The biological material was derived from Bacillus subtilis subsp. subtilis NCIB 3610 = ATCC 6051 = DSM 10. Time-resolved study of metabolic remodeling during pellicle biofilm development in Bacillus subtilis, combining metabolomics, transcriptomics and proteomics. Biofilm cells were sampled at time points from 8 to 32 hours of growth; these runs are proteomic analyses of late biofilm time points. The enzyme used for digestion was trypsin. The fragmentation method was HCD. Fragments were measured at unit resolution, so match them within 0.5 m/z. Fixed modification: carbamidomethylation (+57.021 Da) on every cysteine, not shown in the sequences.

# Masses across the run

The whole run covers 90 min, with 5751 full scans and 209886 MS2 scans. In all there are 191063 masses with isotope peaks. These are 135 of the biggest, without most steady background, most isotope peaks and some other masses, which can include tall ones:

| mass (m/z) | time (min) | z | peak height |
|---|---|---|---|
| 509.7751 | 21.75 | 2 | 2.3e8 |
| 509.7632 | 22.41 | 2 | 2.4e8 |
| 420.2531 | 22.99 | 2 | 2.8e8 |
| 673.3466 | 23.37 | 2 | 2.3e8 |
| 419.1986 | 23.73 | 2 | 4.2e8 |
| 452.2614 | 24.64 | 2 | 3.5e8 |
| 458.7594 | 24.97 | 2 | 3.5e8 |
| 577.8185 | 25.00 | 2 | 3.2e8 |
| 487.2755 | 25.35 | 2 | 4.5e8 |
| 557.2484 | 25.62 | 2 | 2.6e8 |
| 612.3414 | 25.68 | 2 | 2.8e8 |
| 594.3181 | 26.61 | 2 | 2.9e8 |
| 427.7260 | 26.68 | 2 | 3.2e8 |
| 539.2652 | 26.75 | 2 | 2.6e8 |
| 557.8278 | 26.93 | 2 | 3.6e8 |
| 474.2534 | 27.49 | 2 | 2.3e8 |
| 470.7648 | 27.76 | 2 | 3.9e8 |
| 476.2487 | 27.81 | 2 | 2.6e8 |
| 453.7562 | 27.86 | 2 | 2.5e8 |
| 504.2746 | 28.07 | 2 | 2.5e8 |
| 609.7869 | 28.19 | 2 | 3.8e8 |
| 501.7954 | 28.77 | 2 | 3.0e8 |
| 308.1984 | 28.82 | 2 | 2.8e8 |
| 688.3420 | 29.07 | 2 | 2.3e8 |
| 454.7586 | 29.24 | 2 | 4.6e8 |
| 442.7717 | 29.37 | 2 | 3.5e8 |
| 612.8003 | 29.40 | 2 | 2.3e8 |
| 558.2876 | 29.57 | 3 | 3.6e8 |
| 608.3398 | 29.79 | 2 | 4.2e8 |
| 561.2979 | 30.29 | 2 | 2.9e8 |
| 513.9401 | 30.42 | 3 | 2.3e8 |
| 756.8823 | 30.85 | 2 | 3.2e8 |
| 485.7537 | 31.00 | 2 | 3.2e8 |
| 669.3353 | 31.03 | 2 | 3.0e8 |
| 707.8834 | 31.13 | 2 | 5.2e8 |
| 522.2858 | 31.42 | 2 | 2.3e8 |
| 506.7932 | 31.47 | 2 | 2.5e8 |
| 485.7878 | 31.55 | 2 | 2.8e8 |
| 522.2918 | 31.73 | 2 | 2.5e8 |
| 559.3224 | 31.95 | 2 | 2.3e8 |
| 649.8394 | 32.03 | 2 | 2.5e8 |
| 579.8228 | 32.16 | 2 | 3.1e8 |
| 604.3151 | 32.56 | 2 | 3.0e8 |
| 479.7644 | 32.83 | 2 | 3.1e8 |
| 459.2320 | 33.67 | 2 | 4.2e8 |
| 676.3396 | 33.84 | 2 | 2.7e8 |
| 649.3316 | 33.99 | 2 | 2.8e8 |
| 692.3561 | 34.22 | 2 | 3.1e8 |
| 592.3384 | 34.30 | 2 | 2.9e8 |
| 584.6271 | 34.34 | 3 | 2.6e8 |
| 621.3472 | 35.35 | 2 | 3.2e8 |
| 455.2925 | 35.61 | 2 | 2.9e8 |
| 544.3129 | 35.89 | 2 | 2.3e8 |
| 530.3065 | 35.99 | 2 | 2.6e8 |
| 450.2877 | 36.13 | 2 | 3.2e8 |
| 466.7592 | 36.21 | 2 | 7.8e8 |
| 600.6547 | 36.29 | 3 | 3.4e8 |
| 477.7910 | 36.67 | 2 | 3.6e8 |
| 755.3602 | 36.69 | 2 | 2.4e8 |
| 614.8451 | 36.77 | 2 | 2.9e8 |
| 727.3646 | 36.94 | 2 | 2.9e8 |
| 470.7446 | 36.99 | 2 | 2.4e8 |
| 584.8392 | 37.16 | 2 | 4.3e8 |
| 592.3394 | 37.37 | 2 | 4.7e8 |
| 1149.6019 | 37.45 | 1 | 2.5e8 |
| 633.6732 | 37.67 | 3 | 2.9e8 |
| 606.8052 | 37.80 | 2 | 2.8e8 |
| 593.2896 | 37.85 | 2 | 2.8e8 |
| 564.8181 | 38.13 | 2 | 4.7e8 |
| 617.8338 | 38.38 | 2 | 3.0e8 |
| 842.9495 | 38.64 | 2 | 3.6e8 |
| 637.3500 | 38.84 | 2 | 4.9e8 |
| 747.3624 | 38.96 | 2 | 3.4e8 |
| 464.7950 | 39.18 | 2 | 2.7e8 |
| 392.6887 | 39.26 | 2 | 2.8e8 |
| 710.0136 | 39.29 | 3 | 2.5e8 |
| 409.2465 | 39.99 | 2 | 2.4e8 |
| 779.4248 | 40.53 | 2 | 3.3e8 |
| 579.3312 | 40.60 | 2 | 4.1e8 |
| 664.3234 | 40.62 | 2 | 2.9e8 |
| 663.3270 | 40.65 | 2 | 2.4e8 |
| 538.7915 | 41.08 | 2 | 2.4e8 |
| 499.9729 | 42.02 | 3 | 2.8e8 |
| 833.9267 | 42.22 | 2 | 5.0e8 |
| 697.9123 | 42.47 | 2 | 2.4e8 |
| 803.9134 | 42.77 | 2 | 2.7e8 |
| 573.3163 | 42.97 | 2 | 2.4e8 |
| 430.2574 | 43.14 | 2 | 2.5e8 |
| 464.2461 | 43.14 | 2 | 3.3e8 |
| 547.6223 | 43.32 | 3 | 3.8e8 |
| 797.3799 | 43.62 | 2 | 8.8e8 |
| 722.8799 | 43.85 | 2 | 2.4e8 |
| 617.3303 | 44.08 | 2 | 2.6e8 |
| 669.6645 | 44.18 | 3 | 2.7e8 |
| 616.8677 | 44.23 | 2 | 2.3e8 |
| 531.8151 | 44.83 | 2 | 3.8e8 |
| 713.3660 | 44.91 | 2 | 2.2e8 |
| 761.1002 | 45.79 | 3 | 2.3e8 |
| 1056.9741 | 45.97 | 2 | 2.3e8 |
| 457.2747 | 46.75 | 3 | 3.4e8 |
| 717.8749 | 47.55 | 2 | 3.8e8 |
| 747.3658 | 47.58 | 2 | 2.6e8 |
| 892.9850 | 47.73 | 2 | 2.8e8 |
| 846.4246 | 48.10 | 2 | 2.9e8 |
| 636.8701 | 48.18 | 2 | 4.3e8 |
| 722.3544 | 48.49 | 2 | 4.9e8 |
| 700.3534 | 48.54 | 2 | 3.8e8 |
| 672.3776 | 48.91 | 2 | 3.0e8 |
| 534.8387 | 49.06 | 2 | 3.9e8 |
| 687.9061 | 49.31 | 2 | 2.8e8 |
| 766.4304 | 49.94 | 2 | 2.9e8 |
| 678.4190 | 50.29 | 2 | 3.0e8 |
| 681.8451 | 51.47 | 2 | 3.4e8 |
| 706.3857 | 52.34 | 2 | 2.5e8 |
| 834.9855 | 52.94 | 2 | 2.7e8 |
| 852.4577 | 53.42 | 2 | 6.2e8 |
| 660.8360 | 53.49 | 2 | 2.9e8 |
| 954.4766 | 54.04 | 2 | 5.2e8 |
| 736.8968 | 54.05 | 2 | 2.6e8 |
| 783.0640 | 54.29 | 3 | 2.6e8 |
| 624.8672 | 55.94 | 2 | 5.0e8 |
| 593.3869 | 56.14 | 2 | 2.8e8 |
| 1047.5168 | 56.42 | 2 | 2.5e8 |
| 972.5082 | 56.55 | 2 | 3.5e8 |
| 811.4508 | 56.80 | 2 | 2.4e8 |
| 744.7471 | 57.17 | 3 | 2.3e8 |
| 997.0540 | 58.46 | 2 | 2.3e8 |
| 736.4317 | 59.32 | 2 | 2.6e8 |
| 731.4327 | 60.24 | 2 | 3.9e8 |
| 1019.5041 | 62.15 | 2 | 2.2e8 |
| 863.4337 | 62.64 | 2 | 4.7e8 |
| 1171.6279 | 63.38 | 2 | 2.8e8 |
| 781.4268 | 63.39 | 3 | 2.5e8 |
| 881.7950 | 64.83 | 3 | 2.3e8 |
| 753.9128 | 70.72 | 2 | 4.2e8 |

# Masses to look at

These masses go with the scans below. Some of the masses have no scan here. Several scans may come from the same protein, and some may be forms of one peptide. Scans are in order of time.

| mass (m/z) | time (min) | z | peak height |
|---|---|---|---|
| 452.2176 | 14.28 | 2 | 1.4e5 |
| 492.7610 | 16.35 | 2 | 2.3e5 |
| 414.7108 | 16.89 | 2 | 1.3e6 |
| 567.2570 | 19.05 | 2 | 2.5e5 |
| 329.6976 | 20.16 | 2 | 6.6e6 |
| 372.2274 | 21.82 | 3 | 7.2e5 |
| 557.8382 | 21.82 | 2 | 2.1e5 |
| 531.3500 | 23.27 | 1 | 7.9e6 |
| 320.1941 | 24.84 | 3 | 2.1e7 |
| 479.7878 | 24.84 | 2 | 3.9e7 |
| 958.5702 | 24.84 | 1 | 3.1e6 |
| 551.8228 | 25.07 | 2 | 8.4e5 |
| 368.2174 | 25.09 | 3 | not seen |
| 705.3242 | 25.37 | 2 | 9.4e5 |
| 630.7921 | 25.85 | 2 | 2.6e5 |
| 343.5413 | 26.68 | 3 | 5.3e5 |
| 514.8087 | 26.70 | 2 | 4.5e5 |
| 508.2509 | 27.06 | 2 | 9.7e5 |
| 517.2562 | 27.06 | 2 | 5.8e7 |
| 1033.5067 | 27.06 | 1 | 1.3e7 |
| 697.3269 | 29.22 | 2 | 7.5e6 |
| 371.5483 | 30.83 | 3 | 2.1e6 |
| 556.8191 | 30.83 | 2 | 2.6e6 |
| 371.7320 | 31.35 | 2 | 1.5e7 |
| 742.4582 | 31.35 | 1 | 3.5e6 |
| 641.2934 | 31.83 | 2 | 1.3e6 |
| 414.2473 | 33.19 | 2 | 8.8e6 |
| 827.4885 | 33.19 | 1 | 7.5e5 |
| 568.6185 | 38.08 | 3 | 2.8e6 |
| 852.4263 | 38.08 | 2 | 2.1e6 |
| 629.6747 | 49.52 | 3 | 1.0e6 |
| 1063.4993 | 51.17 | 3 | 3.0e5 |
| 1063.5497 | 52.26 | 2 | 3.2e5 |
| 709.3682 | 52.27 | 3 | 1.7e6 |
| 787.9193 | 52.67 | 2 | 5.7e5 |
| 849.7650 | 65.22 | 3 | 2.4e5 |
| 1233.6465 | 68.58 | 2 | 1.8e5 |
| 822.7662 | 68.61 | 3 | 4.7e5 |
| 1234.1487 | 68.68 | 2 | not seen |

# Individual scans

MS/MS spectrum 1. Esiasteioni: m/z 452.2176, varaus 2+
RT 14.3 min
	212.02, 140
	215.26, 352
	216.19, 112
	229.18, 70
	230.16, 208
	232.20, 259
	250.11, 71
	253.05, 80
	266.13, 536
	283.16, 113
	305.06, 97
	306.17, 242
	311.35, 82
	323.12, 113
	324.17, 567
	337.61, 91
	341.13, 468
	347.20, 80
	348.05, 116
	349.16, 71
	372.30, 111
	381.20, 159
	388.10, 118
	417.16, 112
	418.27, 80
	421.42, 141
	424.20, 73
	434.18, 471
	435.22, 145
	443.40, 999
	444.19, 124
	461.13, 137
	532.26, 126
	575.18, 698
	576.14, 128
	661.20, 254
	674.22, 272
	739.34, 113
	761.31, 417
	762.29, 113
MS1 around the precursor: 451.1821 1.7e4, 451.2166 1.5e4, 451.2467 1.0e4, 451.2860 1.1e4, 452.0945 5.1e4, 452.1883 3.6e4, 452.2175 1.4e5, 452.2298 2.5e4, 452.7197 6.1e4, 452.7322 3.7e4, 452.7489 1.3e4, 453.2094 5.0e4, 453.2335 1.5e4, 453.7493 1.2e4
Possible peptides: {"AASVNNDGR": "99%"}
Protein: Polyketide synthase PksJ (pksJ, P40806)
Annotated peaks: b3-H2O (212.02), b3 (230.16), y2 (232.20), y6++ (337.61), y3 (347.20), y7++ (381.20), parent-H2O++ (443.40), y4 (461.13), y5 (575.18), y5 isotope (576.14), y6 (674.22), y7 (761.31), y7 isotope (762.29)

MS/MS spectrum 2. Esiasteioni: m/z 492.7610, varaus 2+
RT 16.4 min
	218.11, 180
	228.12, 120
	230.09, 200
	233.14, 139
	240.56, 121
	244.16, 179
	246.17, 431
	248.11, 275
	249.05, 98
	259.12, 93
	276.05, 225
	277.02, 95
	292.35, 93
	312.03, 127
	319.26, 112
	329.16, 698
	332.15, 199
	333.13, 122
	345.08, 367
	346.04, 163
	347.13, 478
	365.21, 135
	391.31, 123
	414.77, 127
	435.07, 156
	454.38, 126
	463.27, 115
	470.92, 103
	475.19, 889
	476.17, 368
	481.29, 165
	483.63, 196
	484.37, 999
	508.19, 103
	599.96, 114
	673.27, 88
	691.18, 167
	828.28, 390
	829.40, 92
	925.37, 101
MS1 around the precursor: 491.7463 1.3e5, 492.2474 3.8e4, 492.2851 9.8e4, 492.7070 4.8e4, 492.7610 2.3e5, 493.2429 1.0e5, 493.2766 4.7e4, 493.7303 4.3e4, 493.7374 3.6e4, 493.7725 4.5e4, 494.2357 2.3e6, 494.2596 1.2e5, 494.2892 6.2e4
Possible peptides: {"RHTIMNGR": "50%", "something else": "50%"}
Protein: Beta-ketoacyl-[acyl-carrier-protein] synthase III 1 (fabHA, O34746), if the peptide is right
Annotated peaks: b2-H2O (276.05), y7++ (414.77), parent-H2O++ (483.63), b4 (508.19), y6-H2O (673.27), y6 (691.18), y7 (828.28), y7 isotope (829.40)

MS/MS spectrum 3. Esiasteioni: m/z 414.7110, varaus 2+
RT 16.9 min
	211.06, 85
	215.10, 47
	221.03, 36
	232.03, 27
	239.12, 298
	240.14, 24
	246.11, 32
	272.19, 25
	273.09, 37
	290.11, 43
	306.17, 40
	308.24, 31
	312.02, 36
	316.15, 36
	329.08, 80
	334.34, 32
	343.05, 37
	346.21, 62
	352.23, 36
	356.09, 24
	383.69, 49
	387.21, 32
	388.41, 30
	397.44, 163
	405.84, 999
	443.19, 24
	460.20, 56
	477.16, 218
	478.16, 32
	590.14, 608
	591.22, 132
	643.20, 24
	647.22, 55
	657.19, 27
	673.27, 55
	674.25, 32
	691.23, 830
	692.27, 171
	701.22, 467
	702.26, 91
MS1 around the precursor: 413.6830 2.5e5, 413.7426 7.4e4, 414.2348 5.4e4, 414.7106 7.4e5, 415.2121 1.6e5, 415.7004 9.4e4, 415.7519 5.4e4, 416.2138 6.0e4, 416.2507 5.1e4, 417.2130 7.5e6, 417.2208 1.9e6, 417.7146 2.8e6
Possible peptides: {"HTIMNGR": "99%"}
Protein: Beta-ketoacyl-[acyl-carrier-protein] synthase III 1 (fabHA, O34746)
Annotated peaks: a2 (211.06), y2-NH3 (215.10), b2-H2O (221.03), y2 (232.03), b2 (239.12), y3-NH3 (329.08), y3 (346.21), b3 (352.23), parent-H2O++ (405.84), y4-NH3 (460.20), y4 (477.16), y4 isotope (478.16), y5 (590.14), y5 isotope (591.22), y6-H2O (673.27), y6 (691.23), y6 isotope (692.27)

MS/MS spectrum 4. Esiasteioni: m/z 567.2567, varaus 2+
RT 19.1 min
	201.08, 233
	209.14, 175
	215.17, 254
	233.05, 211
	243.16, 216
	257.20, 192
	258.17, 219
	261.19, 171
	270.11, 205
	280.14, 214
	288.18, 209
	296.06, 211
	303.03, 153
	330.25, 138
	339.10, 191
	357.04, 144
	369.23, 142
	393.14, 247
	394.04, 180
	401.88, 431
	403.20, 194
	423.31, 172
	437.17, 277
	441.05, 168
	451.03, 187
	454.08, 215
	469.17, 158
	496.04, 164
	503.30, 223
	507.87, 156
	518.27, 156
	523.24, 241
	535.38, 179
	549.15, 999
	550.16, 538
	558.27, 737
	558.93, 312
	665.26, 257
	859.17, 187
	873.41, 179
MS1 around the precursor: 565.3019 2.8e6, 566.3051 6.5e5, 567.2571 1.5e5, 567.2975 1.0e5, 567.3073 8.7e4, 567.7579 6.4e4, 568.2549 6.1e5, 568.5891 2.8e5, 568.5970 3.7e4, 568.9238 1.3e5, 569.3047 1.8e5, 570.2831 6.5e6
Possible peptides: {"EMAHFDQQK": "99%"}
Protein: Polyketide synthase PksJ (pksJ, P40806)
Annotated peaks: a2 (233.05), b2-H2O (243.16), y2-H2O (257.20), y2-NH3 (258.17), b2 (261.19), y6++ (401.88), y3 (403.20), y7++ (437.17), b4-H2O (451.03), b4 (469.17), y4 (518.27), parent-H2O++ (558.27), y5 (665.26), b7 (859.17), y7 (873.41)

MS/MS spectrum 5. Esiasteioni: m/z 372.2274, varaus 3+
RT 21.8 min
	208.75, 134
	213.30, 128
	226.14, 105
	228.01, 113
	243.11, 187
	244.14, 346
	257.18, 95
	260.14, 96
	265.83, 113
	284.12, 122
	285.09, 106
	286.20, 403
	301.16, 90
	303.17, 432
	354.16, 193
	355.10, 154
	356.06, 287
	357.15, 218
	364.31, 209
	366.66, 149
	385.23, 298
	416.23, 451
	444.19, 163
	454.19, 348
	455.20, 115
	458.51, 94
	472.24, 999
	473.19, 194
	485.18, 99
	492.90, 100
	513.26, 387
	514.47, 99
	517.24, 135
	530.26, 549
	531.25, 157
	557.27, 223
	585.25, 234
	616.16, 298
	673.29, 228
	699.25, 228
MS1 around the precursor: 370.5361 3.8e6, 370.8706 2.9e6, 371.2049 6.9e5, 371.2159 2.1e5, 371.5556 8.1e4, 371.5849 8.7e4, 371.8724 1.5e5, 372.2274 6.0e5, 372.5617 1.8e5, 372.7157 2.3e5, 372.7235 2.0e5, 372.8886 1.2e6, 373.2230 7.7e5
Possible peptides: {"REVSLNIKR": "99%"}
Protein: Small ribosomal subunit protein uS13 (rpsM, P20282)
Annotated peaks: y3++ (208.75), y6+++ (244.14), y4++ (265.83), b5-H2O++ (284.12), b2 (286.20), y2 (303.17), b3 (385.23), y3 (416.23), b4-H2O (454.19), b4-H2O isotope (455.20), b4 (472.24), b4 isotope (473.19), y4 (530.26), y4 isotope (531.25), b5 (585.25), b6 (699.25)

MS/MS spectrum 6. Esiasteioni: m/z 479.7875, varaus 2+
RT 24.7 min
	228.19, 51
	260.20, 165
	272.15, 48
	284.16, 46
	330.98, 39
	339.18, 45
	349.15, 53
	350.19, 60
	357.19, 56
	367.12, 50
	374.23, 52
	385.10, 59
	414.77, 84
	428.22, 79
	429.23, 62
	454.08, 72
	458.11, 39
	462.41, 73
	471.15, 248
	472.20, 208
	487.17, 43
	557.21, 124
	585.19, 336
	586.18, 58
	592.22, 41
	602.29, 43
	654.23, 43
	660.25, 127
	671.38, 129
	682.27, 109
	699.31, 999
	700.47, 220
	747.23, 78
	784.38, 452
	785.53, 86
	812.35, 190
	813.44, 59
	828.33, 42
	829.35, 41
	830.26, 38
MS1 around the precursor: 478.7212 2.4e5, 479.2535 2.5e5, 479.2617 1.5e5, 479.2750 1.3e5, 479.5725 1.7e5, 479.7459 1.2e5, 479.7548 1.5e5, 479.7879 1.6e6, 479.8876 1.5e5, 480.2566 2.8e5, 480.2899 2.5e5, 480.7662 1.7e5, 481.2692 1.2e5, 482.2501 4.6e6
Against scan 5, this peptide measures about 156.10 Da lighter. Recurring here: that scan's b3, b4, b5 and b6. Shifted by that mass: that scan's y3 to 260.20 (y2 here), y4 to 374.23 (y3 here).
Possible peptides: {"REVSLNIK": "98%"}
Protein: Small ribosomal subunit protein uS13 (rpsM, P20282)
Annotated peaks: y2 (260.20), b3-H2O (367.12), y3 (374.23), b3 (385.10), b4-H2O (454.08), b4 (472.20), y4 (487.17), y5-NH3 (557.21), b5 (585.19), b5 isotope (586.18), a6 (671.38), b6-NH3 (682.27), b6 (699.31), b6 isotope (700.47), a7 or y7-H2O (784.38), b7 (812.35), b7 isotope (813.44)

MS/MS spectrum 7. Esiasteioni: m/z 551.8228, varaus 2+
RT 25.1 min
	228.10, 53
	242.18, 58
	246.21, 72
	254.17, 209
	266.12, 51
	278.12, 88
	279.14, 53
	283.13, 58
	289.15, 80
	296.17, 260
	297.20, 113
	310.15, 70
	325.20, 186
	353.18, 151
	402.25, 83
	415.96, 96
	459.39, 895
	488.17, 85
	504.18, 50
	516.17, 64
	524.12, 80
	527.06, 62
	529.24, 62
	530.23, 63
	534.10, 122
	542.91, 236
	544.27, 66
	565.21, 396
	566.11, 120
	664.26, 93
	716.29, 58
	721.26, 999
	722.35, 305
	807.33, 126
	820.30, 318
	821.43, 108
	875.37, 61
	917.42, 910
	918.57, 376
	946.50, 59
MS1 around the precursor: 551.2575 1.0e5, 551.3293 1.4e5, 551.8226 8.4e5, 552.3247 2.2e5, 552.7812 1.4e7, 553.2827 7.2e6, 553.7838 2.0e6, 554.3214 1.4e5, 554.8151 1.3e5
Possible peptides: {"GKPVGVYIGGR": "99%"}
Protein: Polyketide synthase PksJ (pksJ, P40806)
Annotated peaks: b3-NH3 (266.12), b3 (283.13), y3 (289.15), y4 (402.25), y9++ (459.39), parent-H2O++ (542.91), y5 (565.21), y5 isotope (566.11), y6 (664.26), y7 (721.26), y7 isotope (722.35), y8 (820.30), y8 isotope (821.43), y9 (917.42), y9 isotope (918.57)

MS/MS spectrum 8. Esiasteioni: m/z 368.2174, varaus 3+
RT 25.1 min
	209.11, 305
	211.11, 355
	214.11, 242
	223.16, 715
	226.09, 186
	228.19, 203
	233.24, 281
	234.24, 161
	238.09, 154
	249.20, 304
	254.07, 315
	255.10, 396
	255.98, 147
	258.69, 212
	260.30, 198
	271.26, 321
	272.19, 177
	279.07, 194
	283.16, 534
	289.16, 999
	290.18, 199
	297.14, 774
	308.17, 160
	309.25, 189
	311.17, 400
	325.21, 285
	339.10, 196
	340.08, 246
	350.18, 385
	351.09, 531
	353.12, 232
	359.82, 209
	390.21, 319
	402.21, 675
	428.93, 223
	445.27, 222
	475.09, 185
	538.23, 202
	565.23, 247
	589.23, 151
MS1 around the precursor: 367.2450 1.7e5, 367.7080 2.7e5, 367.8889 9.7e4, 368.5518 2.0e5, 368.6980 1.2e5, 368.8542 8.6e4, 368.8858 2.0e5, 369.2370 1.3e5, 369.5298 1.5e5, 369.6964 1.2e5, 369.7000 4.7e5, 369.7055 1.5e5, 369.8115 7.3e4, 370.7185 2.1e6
The same neutral mass as scan 7, in a different charge state and at about the same time. Shared peaks include that scan's y3, y4 and y5.
Possible peptides: {"GKPVGVYIGGR": "90%"}
Protein: Polyketide synthase PksJ (pksJ, P40806)
Annotated peaks: y2-H2O (214.11), a3 (255.10), b3 or y5++ (283.16), y3 (289.16), b7++ (351.09), y4 (402.21), b6 (538.23), y5 (565.23)

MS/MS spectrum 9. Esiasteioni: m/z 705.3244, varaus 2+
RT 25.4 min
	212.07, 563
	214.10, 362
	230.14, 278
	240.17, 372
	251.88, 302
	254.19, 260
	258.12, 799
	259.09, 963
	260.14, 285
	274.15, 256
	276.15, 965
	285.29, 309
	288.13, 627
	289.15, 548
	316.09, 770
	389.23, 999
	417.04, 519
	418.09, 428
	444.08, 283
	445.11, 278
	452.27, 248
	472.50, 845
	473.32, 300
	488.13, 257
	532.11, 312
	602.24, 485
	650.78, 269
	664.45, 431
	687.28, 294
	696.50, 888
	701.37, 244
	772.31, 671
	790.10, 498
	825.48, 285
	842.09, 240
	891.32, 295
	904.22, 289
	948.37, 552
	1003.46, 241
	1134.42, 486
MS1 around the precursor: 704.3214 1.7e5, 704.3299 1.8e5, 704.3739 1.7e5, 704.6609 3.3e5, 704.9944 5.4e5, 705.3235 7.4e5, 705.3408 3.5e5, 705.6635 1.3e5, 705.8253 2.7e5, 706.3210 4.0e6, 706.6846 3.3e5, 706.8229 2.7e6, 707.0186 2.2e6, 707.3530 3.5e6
Possible peptides: {"QM(ox)GESCVNVIEK": "99%"}
Protein: Beta-ketoacyl-[acyl-carrier-protein] synthase III 1 (fabHA, O34746)
Annotated peaks: b2-H2O or y2-H2O (258.12), b2-NH3 or y2-NH3 (259.09), y2 or b2 (276.15), b3-NH3 (316.09), y3 (389.23), b4-H2O (444.08), y4 (488.13), b5-NH3 (532.11), y5 (602.24), parent-H2O++ (696.50), y6 (701.37), b8-H2O (904.22), y8 (948.37), b9-H2O (1003.46), y10 or b10 (1134.42)

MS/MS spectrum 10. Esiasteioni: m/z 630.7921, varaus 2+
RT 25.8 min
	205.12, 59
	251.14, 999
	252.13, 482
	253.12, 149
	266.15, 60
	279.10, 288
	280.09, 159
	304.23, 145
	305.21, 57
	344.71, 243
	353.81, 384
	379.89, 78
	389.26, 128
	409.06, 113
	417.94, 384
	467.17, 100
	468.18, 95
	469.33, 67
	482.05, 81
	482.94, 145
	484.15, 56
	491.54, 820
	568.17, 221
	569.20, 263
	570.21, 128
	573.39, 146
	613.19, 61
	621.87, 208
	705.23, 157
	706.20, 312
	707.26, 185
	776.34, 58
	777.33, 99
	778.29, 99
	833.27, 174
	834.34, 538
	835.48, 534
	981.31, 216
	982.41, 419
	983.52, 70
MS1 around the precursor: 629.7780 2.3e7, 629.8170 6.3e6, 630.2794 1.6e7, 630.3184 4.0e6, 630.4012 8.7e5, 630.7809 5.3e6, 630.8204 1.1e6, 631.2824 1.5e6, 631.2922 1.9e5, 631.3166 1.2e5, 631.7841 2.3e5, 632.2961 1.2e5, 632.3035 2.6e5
Possible peptides: {"HSSFHVFDER": "60%", "something else": "40%"}
Protein: Polyketide synthase PksJ (pksJ, P40806), if the peptide is right
Annotated peaks: y2 (304.23), parent-H2O++ (621.87)

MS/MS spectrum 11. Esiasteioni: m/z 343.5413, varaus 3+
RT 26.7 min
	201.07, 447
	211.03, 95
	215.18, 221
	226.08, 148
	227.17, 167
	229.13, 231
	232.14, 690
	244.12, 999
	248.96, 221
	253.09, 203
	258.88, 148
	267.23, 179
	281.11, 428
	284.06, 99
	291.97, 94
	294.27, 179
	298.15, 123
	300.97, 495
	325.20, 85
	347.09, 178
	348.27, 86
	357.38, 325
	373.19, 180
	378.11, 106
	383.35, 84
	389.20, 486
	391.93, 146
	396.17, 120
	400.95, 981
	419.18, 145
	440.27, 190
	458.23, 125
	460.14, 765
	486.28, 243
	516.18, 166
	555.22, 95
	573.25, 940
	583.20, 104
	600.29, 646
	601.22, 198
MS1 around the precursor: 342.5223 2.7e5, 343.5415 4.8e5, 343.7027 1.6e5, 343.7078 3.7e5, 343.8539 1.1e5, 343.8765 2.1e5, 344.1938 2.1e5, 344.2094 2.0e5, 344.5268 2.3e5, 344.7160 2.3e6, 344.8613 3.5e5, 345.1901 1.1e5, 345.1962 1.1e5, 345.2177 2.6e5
Possible peptides: {"EVSLNIK(but)R": "85%", "something else": "15%"}
Protein: Small ribosomal subunit protein uS13 (rpsM, P20282)
Annotated peaks: a2 or y4+++ (201.07), b2-H2O (211.03), b4++ (215.18), b2 (229.13), b3-H2O (298.15), y4++ (300.97), y5++ (357.38), y2 (373.19), y6++ (400.95), y3 (486.28), y4 (600.29), y4 isotope (601.22)

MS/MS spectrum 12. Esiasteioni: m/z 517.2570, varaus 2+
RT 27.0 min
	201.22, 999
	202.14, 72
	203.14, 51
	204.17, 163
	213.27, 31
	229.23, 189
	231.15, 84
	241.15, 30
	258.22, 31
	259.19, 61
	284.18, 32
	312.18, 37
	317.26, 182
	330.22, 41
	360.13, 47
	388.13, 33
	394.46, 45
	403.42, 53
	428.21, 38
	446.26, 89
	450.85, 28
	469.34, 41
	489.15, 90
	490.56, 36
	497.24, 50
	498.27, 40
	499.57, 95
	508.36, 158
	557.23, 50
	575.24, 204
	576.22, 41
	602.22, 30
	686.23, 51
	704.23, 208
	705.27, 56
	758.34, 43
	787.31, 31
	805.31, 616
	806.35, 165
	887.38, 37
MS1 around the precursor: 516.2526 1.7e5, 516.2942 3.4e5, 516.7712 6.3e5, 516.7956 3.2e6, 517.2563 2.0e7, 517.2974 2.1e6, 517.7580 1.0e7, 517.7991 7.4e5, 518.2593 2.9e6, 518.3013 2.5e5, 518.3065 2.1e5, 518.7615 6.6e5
Possible peptides: {"DLTEEELGK": "99%"}
Protein: Small ribosomal subunit protein uS13 (rpsM, P20282)
Annotated peaks: a2 (201.22), y2 (204.17), b2 (229.23), b3-H2O (312.18), y3 (317.26), b3 (330.22), y7++ (403.42), y4-H2O (428.21), y4 (446.26), parent-H2O++ (508.36), y5-H2O (557.23), y5 (575.24), y5 isotope (576.22), y6-H2O (686.23), y6 (704.23), y6 isotope (705.27), y7-H2O (787.31), y7 (805.31), y7 isotope (806.35), b8 (887.38)

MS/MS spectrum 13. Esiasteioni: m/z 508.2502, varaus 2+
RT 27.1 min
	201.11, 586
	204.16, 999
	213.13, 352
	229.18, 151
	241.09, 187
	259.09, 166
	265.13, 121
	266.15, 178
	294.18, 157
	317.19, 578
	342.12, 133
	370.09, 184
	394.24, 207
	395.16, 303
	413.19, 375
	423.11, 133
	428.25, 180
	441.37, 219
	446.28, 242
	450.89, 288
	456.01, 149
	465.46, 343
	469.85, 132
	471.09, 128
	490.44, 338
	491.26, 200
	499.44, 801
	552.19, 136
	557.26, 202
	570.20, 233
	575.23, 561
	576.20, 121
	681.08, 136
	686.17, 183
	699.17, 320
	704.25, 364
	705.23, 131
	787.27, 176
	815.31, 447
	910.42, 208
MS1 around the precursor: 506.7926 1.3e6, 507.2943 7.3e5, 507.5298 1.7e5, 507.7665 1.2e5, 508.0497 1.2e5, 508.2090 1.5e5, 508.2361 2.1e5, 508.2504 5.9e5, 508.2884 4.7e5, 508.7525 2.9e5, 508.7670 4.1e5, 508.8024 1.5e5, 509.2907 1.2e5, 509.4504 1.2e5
Compared with scan 12, this peptide measures about 18.01 Da lighter. Recurring here: scan 12's b2, y2, y3, y4, y5 and y6. Moved by the same mass, divided by the ion's charge: that scan's y7 to 787.27, y7++ to 394.24.
Possible peptides: {"DLT(-h2o)EEELGK": "90%"}
Protein: Small ribosomal subunit protein uS13 (rpsM, P20282)
Annotated peaks: a2 (201.11), y2 (204.16), b2 (229.18), b3-H2O (294.18), y3 (317.19), y7++ (394.24), b4-H2O (423.11), y4-H2O (428.25), y4 (446.28), y8++ (450.89), parent-H2O++ (499.44), b5-H2O (552.19), y5-H2O (557.26), b5 (570.20), y5 (575.23), y5 isotope (576.20), b6 (699.17), y6 (704.25), y6 isotope (705.23), y7 (787.27)

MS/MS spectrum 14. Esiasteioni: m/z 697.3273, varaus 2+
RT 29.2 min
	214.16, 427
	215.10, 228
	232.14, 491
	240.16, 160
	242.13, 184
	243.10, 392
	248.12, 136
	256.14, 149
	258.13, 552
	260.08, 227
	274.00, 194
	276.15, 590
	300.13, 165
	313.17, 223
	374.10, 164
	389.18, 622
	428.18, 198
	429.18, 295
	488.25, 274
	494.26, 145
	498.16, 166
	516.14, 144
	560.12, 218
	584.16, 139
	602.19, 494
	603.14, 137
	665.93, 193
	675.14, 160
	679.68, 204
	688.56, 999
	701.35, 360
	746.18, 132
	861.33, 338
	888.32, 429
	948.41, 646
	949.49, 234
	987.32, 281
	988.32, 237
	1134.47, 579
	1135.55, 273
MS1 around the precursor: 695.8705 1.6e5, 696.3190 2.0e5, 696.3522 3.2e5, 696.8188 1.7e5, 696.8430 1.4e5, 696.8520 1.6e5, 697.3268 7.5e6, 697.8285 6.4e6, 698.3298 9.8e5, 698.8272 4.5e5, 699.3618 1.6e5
Relative to scan 9, the neutral mass is about 15.99 Da lighter. Shared peaks include scan 9's y3, y4, y5, y6 and y8.
Possible peptides: {"QMGESCVNVIEK": "99%"}
Protein: Beta-ketoacyl-[acyl-carrier-protein] synthase III 1 (fabHA, O34746)
Annotated peaks: a2 (232.14), b2-H2O (242.13), b2-NH3 (243.10), y2-H2O (258.13), b2 (260.08), y2 (276.15), b3-NH3 (300.13), y3 (389.18), b4-H2O (428.18), b4-NH3 (429.18), y4 (488.25), b5-NH3 (516.14), y5 (602.19), y5 isotope (603.14), b6-H2O (675.14), parent-H2O++ (688.56), y6 (701.35), y7 (861.33), b8-H2O (888.32), y8 (948.41), y8 isotope (949.49), b9-H2O (987.32), y10 (1134.47), y10 isotope (1135.55)

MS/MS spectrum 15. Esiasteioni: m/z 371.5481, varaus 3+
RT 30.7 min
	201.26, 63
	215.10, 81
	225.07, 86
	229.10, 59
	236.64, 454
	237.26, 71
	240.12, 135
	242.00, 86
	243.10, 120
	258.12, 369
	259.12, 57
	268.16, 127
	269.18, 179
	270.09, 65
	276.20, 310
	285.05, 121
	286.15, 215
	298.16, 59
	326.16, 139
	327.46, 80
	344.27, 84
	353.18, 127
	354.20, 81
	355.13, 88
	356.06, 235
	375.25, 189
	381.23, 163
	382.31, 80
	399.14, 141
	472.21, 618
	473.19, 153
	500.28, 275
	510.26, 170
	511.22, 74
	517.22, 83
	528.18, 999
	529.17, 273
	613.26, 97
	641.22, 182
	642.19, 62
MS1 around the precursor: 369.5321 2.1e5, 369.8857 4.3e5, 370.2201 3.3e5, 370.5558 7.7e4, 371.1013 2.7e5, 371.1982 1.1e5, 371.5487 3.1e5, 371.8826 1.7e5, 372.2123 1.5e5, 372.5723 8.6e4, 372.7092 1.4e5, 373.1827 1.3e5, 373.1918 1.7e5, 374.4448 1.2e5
Possible peptides: {"ERLELPVEK": "99%"}
Protein: Beta-ketoacyl-[acyl-carrier-protein] synthase III 1 (fabHA, O34746)
Annotated peaks: y4++ (236.64), a2 (258.12), b2-H2O (268.16), y2 (276.20), b2 (286.15), y3 (375.25), b3-H2O (381.23), b3 (399.14), y4 (472.21), y4 isotope (473.19), b4 (528.18), b4 isotope (529.17), b5 (641.22), b5 isotope (642.19)

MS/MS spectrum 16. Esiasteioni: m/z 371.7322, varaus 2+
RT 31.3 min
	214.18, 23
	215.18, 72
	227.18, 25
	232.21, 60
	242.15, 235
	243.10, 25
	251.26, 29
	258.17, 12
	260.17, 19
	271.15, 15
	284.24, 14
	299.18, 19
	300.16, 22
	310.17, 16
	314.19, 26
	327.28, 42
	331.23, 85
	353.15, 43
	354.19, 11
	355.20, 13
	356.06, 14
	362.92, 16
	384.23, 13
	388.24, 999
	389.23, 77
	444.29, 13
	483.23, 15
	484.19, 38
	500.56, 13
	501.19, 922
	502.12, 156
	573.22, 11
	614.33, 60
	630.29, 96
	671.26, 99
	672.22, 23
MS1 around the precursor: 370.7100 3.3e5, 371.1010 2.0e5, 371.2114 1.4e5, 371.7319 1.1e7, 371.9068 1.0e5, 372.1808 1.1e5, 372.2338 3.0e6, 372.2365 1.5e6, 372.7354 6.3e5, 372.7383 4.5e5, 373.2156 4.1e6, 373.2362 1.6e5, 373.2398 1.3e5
Possible peptides: {"AGILGVGR": "99%"}
Protein: Beta-ketoacyl-[acyl-carrier-protein] synthase III 1 (fabHA, O34746)
Annotated peaks: y2-NH3 (215.18), y2 (232.21), b3 (242.15), y5++ (251.26), y3-NH3 (314.19), a4 (327.28), y3 (331.23), y4 (388.24), y4 isotope (389.23), y5-NH3 (484.19), y5 (501.19), y5 isotope (502.12), y6 (614.33), y7 (671.26), y7 isotope (672.22)

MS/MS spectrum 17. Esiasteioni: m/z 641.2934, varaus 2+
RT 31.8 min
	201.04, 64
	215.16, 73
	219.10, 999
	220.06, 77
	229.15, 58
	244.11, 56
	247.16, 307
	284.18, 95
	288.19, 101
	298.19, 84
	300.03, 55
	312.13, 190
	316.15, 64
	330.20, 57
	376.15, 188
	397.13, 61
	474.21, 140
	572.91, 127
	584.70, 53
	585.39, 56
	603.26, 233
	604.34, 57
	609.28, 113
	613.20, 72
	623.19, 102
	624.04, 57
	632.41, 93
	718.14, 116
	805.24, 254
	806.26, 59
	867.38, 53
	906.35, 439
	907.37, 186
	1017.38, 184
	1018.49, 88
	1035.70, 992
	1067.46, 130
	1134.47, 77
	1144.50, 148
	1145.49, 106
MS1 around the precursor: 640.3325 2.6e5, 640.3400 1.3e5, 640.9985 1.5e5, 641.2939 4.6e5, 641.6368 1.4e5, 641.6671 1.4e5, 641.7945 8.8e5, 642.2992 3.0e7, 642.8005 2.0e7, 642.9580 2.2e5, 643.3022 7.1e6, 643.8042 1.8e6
Possible peptides: {"M(ox)VETSDEWIR": "99%"}
Protein: Beta-ketoacyl-[acyl-carrier-protein] synthase III 1 (fabHA, O34746)
Annotated peaks: a2 (219.10), b2-H2O (229.15), b2 (247.16), y2 (288.19), b3 (376.15), y3 (474.21), y4-H2O (585.39), y4 (603.26), y4 isotope (604.34), parent-H2O++ (632.41), y5 (718.14), y6 (805.24), y6 isotope (806.26), y7 (906.35), y7 isotope (907.37), y8-H2O (1017.38), y8-H2O isotope (1018.49), y8 (1035.70), y9 (1134.47)

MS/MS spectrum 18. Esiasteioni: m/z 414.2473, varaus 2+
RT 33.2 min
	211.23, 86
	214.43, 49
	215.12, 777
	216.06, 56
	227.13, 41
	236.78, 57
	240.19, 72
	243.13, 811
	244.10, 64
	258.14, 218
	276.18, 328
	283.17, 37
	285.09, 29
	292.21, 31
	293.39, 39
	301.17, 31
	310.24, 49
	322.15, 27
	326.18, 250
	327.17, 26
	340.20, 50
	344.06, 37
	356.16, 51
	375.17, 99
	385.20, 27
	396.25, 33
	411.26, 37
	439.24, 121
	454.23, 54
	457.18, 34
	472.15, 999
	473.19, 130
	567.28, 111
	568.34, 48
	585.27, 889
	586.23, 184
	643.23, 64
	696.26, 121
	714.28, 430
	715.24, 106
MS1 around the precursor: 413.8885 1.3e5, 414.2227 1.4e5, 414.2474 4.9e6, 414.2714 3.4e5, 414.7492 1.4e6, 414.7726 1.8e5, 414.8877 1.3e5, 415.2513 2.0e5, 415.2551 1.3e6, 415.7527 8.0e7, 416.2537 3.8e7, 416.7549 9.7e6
Compared with scan 15, this peptide measures about 285.14 Da lighter. The peaks in common include that scan's y2, y3 and y4. Moved by the same mass: scan 15's b4 to 243.13 (b2 here), b5 to 356.16 (b3 here).
Possible peptides: {"LELPVEK": "99%"}
Protein: Beta-ketoacyl-[acyl-carrier-protein] synthase III 1 (fabHA, O34746)
Annotated peaks: a2 (215.12), b2 (243.13), y2-H2O (258.14), y2 (276.18), b3 (356.16), y3 (375.17), y4-H2O (454.23), y4 (472.15), y4 isotope (473.19), y5-H2O (567.28), y5 (585.27), y5 isotope (586.23), y6-H2O (696.26), y6 (714.28), y6 isotope (715.24)

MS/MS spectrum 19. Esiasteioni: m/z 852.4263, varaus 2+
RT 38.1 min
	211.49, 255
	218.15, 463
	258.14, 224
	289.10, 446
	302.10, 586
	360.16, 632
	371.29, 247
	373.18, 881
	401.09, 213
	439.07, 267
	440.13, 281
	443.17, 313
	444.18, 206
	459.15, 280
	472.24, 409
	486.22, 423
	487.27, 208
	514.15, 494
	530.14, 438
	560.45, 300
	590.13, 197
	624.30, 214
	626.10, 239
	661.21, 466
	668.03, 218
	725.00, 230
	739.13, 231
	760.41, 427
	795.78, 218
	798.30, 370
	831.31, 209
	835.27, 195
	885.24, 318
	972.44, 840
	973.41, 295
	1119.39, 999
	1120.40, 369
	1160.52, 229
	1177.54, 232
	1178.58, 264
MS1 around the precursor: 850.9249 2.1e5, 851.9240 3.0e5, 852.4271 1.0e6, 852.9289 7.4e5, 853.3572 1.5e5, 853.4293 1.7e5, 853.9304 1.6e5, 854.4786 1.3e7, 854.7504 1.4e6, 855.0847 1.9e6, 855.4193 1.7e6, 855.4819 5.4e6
Possible peptides: {"IAADDVFSSHMAVAAAK": "99%"}
Protein: Beta-ketoacyl-[acyl-carrier-protein] synthase III 1 (fabHA, O34746)
Annotated peaks: y2 (218.15), y3 (289.10), y4 (360.16), b4 (371.29), y9++ (443.17), y5 (459.15), b5 (486.22), y6 (530.14), y11++ (560.45), y7 (661.21), y14++ (725.00), y15++ (760.41), y16++ (795.78), y8 (798.30), y9 (885.24), y10 (972.44), y10 isotope (973.41), y11 (1119.39), y11 isotope (1120.40)

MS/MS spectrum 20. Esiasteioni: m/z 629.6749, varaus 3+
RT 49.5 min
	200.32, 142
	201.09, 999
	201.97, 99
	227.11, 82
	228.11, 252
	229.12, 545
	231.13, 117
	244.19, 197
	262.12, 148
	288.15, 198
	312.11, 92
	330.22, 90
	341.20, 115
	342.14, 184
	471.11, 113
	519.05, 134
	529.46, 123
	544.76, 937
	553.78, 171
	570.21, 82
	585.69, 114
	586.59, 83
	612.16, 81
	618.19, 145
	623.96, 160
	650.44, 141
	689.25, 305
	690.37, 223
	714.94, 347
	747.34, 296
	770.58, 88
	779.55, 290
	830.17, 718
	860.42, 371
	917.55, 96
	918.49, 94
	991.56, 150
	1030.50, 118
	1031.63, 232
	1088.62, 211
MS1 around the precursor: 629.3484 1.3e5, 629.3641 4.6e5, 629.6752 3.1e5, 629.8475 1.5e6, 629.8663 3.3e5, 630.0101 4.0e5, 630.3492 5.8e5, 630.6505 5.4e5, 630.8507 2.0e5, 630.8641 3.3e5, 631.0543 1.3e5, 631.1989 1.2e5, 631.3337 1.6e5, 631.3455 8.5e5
Compared with scan 12, the neutral mass is about 853.50 Da heavier. Recurring here: scan 12's b2 and b3. Shifted by that mass, divided by the ion's charge: that scan's y7++ to 830.17 (y14++ here).
Possible peptides: {"DLTEEELGKIRDIIDK": "99%"}
Protein: Small ribosomal subunit protein uS13 (rpsM, P20282)
Annotated peaks: a2 (201.09), b2 (229.12), y2-H2O (244.19), y2 (262.12), b3-H2O (312.11), b3 (330.22), y9++ (529.46), y14+++ (553.78), b5-H2O (570.21), parent-H2O+++ (623.96), y11++ (650.44), a6 (689.25), y12++ (714.94), y13-H2O++ (770.58), y13++ (779.55), y14++ (830.17)

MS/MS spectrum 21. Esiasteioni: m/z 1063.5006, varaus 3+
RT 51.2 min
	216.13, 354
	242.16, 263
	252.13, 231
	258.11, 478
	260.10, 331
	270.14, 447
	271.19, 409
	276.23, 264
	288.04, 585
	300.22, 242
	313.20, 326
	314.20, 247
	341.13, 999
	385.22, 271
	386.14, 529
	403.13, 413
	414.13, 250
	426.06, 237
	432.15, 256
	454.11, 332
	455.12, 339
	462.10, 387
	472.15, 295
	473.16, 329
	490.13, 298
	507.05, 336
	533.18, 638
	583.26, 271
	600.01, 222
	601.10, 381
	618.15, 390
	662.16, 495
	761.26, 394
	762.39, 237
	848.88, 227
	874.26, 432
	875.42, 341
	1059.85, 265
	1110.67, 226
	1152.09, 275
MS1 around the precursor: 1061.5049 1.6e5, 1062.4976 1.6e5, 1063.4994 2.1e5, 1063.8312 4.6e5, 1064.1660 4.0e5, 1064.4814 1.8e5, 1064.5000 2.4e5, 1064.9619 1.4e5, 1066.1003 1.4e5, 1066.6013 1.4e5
Possible peptides: {"WTDSQPTAAINCFADGGTNAHVIVEAWEK": "90%"}
Protein: Polyketide synthase PksJ (pksJ, P40806)
Annotated peaks: a2 (260.10), y2 (276.23), b2 (288.04), b3 (403.13), y3 (462.10), b4-H2O (472.15), b4 (490.13), y4 (533.18), b5-NH3 (601.10), b5 (618.15), y5 (662.16), y6 (761.26), y6 isotope (762.39), y16++ (848.88), y7 (874.26), y19++ (1059.85), y9 (1110.67)

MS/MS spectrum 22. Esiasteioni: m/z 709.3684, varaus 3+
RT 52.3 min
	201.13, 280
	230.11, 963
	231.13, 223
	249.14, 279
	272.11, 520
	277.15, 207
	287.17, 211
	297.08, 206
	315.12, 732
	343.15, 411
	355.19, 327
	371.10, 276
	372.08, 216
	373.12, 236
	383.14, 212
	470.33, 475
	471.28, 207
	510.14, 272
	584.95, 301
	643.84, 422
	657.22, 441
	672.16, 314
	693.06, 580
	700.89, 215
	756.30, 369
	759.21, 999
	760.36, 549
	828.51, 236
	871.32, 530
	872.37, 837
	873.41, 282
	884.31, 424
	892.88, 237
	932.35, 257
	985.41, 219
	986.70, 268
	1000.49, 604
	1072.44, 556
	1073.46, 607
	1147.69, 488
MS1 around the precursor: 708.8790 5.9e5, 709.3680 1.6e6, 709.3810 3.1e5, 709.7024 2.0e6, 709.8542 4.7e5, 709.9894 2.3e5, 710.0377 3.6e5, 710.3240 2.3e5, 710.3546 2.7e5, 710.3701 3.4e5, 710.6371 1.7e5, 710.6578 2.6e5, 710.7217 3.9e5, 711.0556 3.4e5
Possible peptides: {"GGDIQSAIVGGVSLLSSDASHR": "99%"}
Protein: Polyketide synthase PksJ (pksJ, P40806)
Annotated peaks: b3 (230.11), b4 (343.15), y4 (470.33), y5 (584.95), y6 (672.16), y14++ (693.06), y7 (759.21), y7 isotope (760.36), y17++ (828.51), y8 (872.37), y8 isotope (873.41), y18++ (892.88), y9 (985.41), y10 (1072.44)

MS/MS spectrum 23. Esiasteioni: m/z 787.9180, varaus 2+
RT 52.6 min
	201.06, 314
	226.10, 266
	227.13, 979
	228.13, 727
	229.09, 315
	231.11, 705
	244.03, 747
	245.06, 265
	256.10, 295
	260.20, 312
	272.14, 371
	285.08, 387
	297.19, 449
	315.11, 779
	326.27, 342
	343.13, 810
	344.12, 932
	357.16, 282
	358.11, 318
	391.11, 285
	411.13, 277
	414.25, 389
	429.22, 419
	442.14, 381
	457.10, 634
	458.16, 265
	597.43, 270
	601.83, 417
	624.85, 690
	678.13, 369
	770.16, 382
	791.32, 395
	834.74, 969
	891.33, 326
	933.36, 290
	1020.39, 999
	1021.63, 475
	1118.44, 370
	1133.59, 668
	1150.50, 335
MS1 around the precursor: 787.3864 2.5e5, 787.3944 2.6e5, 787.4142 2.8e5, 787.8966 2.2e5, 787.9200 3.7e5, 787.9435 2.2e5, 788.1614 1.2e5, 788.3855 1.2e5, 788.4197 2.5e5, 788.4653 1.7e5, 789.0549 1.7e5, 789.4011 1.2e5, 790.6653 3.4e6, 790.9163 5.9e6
Possible peptides: {"ADGVVLGEGVGMVMLK": "99%"}
Protein: Polyketide synthase PksJ (pksJ, P40806)
Annotated peaks: b3-H2O (226.10), b3 (244.03), y2 (260.20), a4 (315.11), b4 (343.13), y3 (391.11), b5 (442.14), y10 (1020.39), y11 (1133.59)

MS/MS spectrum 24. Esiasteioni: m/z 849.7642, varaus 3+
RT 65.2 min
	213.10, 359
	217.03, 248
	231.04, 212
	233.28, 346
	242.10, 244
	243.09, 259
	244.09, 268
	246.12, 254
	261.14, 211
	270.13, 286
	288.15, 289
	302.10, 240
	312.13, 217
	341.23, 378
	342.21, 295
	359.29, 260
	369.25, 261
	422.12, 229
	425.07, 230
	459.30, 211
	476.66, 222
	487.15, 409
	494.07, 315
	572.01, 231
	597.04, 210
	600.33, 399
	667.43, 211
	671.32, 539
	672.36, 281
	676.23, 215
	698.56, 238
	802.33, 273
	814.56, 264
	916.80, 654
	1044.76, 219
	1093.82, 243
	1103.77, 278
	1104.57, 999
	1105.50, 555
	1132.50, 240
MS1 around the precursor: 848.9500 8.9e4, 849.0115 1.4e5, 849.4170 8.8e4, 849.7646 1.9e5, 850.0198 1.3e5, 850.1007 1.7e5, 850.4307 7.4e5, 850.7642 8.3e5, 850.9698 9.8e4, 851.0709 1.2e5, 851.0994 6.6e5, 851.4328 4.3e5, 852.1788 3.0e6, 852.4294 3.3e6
Possible peptides: {"GPSVVVDTACSSALVGMNMAIQALR": "90%"}
Protein: Polyketide synthase PksJ (pksJ, P40806)
Annotated peaks: b3 (242.10), y4++ (244.09), y2-H2O or b6++ (270.13), y2 (288.15), b4 or y3-H2O (341.23), y3 (359.29), b5-H2O (422.12), y4 (487.15), b12-H2O++ (572.01), y5 (600.33), y6 (671.32), y6 isotope (672.36), y7 (802.33), y8 (916.80), y10 (1104.57), y10 isotope (1105.50)

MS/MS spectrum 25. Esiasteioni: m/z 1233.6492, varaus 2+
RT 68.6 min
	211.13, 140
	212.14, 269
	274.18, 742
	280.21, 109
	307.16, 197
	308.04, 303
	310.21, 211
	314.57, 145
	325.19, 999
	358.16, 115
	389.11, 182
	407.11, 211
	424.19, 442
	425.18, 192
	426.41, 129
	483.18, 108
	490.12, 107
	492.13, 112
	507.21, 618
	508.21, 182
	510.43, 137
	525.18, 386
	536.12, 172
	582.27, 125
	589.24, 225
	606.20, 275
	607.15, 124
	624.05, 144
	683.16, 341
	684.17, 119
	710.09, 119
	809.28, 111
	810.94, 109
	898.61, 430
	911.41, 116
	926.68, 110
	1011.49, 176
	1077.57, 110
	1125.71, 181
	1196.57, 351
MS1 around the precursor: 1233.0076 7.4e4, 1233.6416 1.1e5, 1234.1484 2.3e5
Possible peptides: {"NPIVTVGQNYLAANLSQFFDVR": "99%"}
Protein: Polyketide synthase PksJ (pksJ, P40806)
Annotated peaks: b2 (212.14), y2 (274.18), b3-H2O (307.16), b3-NH3 (308.04), b3 (325.19), y3 (389.11), b4-NH3 (407.11), b4 (424.19), b5-H2O (507.21), b5 (525.18), y4 (536.12), b6-H2O (606.20), b6-H2O isotope (607.15), y5 (683.16), y5 isotope (684.17), b8 (809.28), y7 (898.61), y8 (1011.49), y9 (1125.71), y10 (1196.57)

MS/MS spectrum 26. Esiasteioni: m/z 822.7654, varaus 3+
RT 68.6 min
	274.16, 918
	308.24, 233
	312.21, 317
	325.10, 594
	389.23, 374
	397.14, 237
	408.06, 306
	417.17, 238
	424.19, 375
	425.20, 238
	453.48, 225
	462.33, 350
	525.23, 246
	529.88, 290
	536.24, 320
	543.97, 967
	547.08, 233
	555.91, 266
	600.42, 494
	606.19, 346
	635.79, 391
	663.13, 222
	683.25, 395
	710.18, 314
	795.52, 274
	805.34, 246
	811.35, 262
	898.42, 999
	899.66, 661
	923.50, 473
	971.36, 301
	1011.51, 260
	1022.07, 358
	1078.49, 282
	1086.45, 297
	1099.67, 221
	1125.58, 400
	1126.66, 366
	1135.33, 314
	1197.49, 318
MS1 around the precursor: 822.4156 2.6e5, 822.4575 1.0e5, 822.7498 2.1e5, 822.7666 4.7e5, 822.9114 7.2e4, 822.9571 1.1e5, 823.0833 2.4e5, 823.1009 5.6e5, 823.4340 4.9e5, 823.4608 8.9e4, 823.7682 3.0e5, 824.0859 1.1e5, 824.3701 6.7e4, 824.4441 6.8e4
Same neutral mass as scan 25, at another charge and at about the same time. The peaks in common include that scan's b5, y2, y3, y4, y5, y7, y8 and y9.
Possible peptides: {"NPIVTVGQNYLAANLSQFFDVR": "99%"}
Protein: Polyketide synthase PksJ (pksJ, P40806)
Annotated peaks: y2 (274.16), b3 (325.10), y3 (389.23), b4 (424.19), b5 (525.23), y4 (536.24), b11++ (600.42), b12++ (635.79), y5 (683.25), y6 (811.35), y7 (898.42), b9 (923.50), y17++ (971.36), y8 (1011.51), y18++ (1022.07), b10 (1086.45), y9 (1125.58)

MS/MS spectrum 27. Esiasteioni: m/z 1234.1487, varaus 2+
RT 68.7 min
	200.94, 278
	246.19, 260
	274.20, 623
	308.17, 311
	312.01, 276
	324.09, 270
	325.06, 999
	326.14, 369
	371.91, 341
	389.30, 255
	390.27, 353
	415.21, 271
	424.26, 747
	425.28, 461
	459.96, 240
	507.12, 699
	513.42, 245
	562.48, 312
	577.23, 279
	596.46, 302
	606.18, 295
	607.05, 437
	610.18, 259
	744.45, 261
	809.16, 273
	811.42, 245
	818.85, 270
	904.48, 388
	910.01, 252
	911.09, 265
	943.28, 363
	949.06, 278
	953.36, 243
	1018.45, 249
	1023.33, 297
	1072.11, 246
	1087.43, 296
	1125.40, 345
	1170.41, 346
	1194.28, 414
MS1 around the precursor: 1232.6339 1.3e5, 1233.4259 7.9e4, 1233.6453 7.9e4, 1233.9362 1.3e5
Possible peptides: {"NPIVTVGQNYLAANLSQFFDVR selected as M+1": "75%", "something else": "25%"}
Protein: Polyketide synthase PksJ (pksJ, P40806), if the peptide is right
Annotated peaks: y2 (274.20), b3-NH3 (308.17), b3 (325.06), y3 (389.30), b4 (424.26), b5-H2O (507.12), b6-H2O (606.18), b8 (809.16), y6 (811.42), y9 (1125.40)

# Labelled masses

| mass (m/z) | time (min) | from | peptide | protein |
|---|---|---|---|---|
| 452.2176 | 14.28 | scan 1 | AASVNNDGR | pksJ |
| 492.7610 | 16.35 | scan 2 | RHTIMNGR (uncertain) | fabHA, if the peptide is right |
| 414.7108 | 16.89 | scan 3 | HTIMNGR | fabHA |
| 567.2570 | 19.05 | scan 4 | EMAHFDQQK | pksJ |
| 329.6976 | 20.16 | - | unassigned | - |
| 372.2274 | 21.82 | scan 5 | REVSLNIKR | rpsM |
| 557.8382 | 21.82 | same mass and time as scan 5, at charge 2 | REVSLNIKR | rpsM |
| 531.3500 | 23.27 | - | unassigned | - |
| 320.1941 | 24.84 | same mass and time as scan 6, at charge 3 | REVSLNIK | rpsM |
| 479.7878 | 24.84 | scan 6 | REVSLNIK | rpsM |
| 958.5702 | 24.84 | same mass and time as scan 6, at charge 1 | REVSLNIK | rpsM |
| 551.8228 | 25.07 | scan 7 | GKPVGVYIGGR | pksJ |
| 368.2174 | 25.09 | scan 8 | GKPVGVYIGGR | pksJ |
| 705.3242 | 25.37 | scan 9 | QM(ox)GESCVNVIEK | fabHA |
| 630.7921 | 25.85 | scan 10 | HSSFHVFDER (uncertain) | pksJ, if the peptide is right |
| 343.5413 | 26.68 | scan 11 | EVSLNIK(but)R | rpsM |
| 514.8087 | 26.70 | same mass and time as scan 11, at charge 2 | EVSLNIK(but)R | rpsM |
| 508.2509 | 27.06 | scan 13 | DLT(-h2o)EEELGK | rpsM |
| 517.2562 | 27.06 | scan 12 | DLTEEELGK | rpsM |
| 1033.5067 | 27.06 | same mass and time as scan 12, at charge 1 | DLTEEELGK | rpsM |
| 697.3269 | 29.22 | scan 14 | QMGESCVNVIEK | fabHA |
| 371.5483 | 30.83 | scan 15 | ERLELPVEK | fabHA |
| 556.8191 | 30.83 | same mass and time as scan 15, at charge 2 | ERLELPVEK | fabHA |
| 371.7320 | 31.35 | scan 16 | AGILGVGR | fabHA |
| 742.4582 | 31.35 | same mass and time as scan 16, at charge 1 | AGILGVGR | fabHA |
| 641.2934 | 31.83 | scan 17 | M(ox)VETSDEWIR | fabHA |
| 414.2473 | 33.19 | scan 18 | LELPVEK | fabHA |
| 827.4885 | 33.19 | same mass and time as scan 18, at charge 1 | LELPVEK | fabHA |
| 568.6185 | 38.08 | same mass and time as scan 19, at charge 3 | IAADDVFSSHMAVAAAK | fabHA |
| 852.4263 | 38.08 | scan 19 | IAADDVFSSHMAVAAAK | fabHA |
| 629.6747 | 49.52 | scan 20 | DLTEEELGKIRDIIDK | rpsM |
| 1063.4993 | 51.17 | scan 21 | WTDSQPTAAINCFADGGTNAHVIVEAWEK | pksJ |
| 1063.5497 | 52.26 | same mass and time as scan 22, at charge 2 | GGDIQSAIVGGVSLLSSDASHR | pksJ |
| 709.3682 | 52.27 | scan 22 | GGDIQSAIVGGVSLLSSDASHR | pksJ |
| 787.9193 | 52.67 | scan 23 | ADGVVLGEGVGMVMLK | pksJ |
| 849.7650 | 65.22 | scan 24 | GPSVVVDTACSSALVGMNMAIQALR | pksJ |
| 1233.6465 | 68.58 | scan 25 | NPIVTVGQNYLAANLSQFFDVR | pksJ |
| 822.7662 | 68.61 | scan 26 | NPIVTVGQNYLAANLSQFFDVR | pksJ |
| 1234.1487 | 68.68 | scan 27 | NPIVTVGQNYLAANLSQFFDVR selected as M+1 (uncertain) | pksJ, if the peptide is right |

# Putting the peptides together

- Scans 1, 4, 7, 8, 21, 22, 23, 24, 25 and 26: 8 peptides of Polyketide synthase PksJ (pksJ, P40806). These scans cover residues 4687-4697, 4712-4780, 4801-4816, 4834-4842, 4947-4955 and 4967-4995 of its 5043 residues. Scans 10 and 27 may belong here too.
- Scans 3, 9, 14, 15, 16, 17, 18 and 19: 7 peptides of Beta-ketoacyl-[acyl-carrier-protein] synthase III 1 (fabHA, O34746). These scans cover residues 3-10, 25-34, 44-60, 197-203, 212-223 and 249-257 of its 312 residues. Scan 2 may belong here too.
- Scans 5, 6, 11, 12, 13 and 20: 5 peptides of Small ribosomal subunit protein uS13 (rpsM, P20282). These scans cover residues 47-62 and 71-79 of its 121 residues.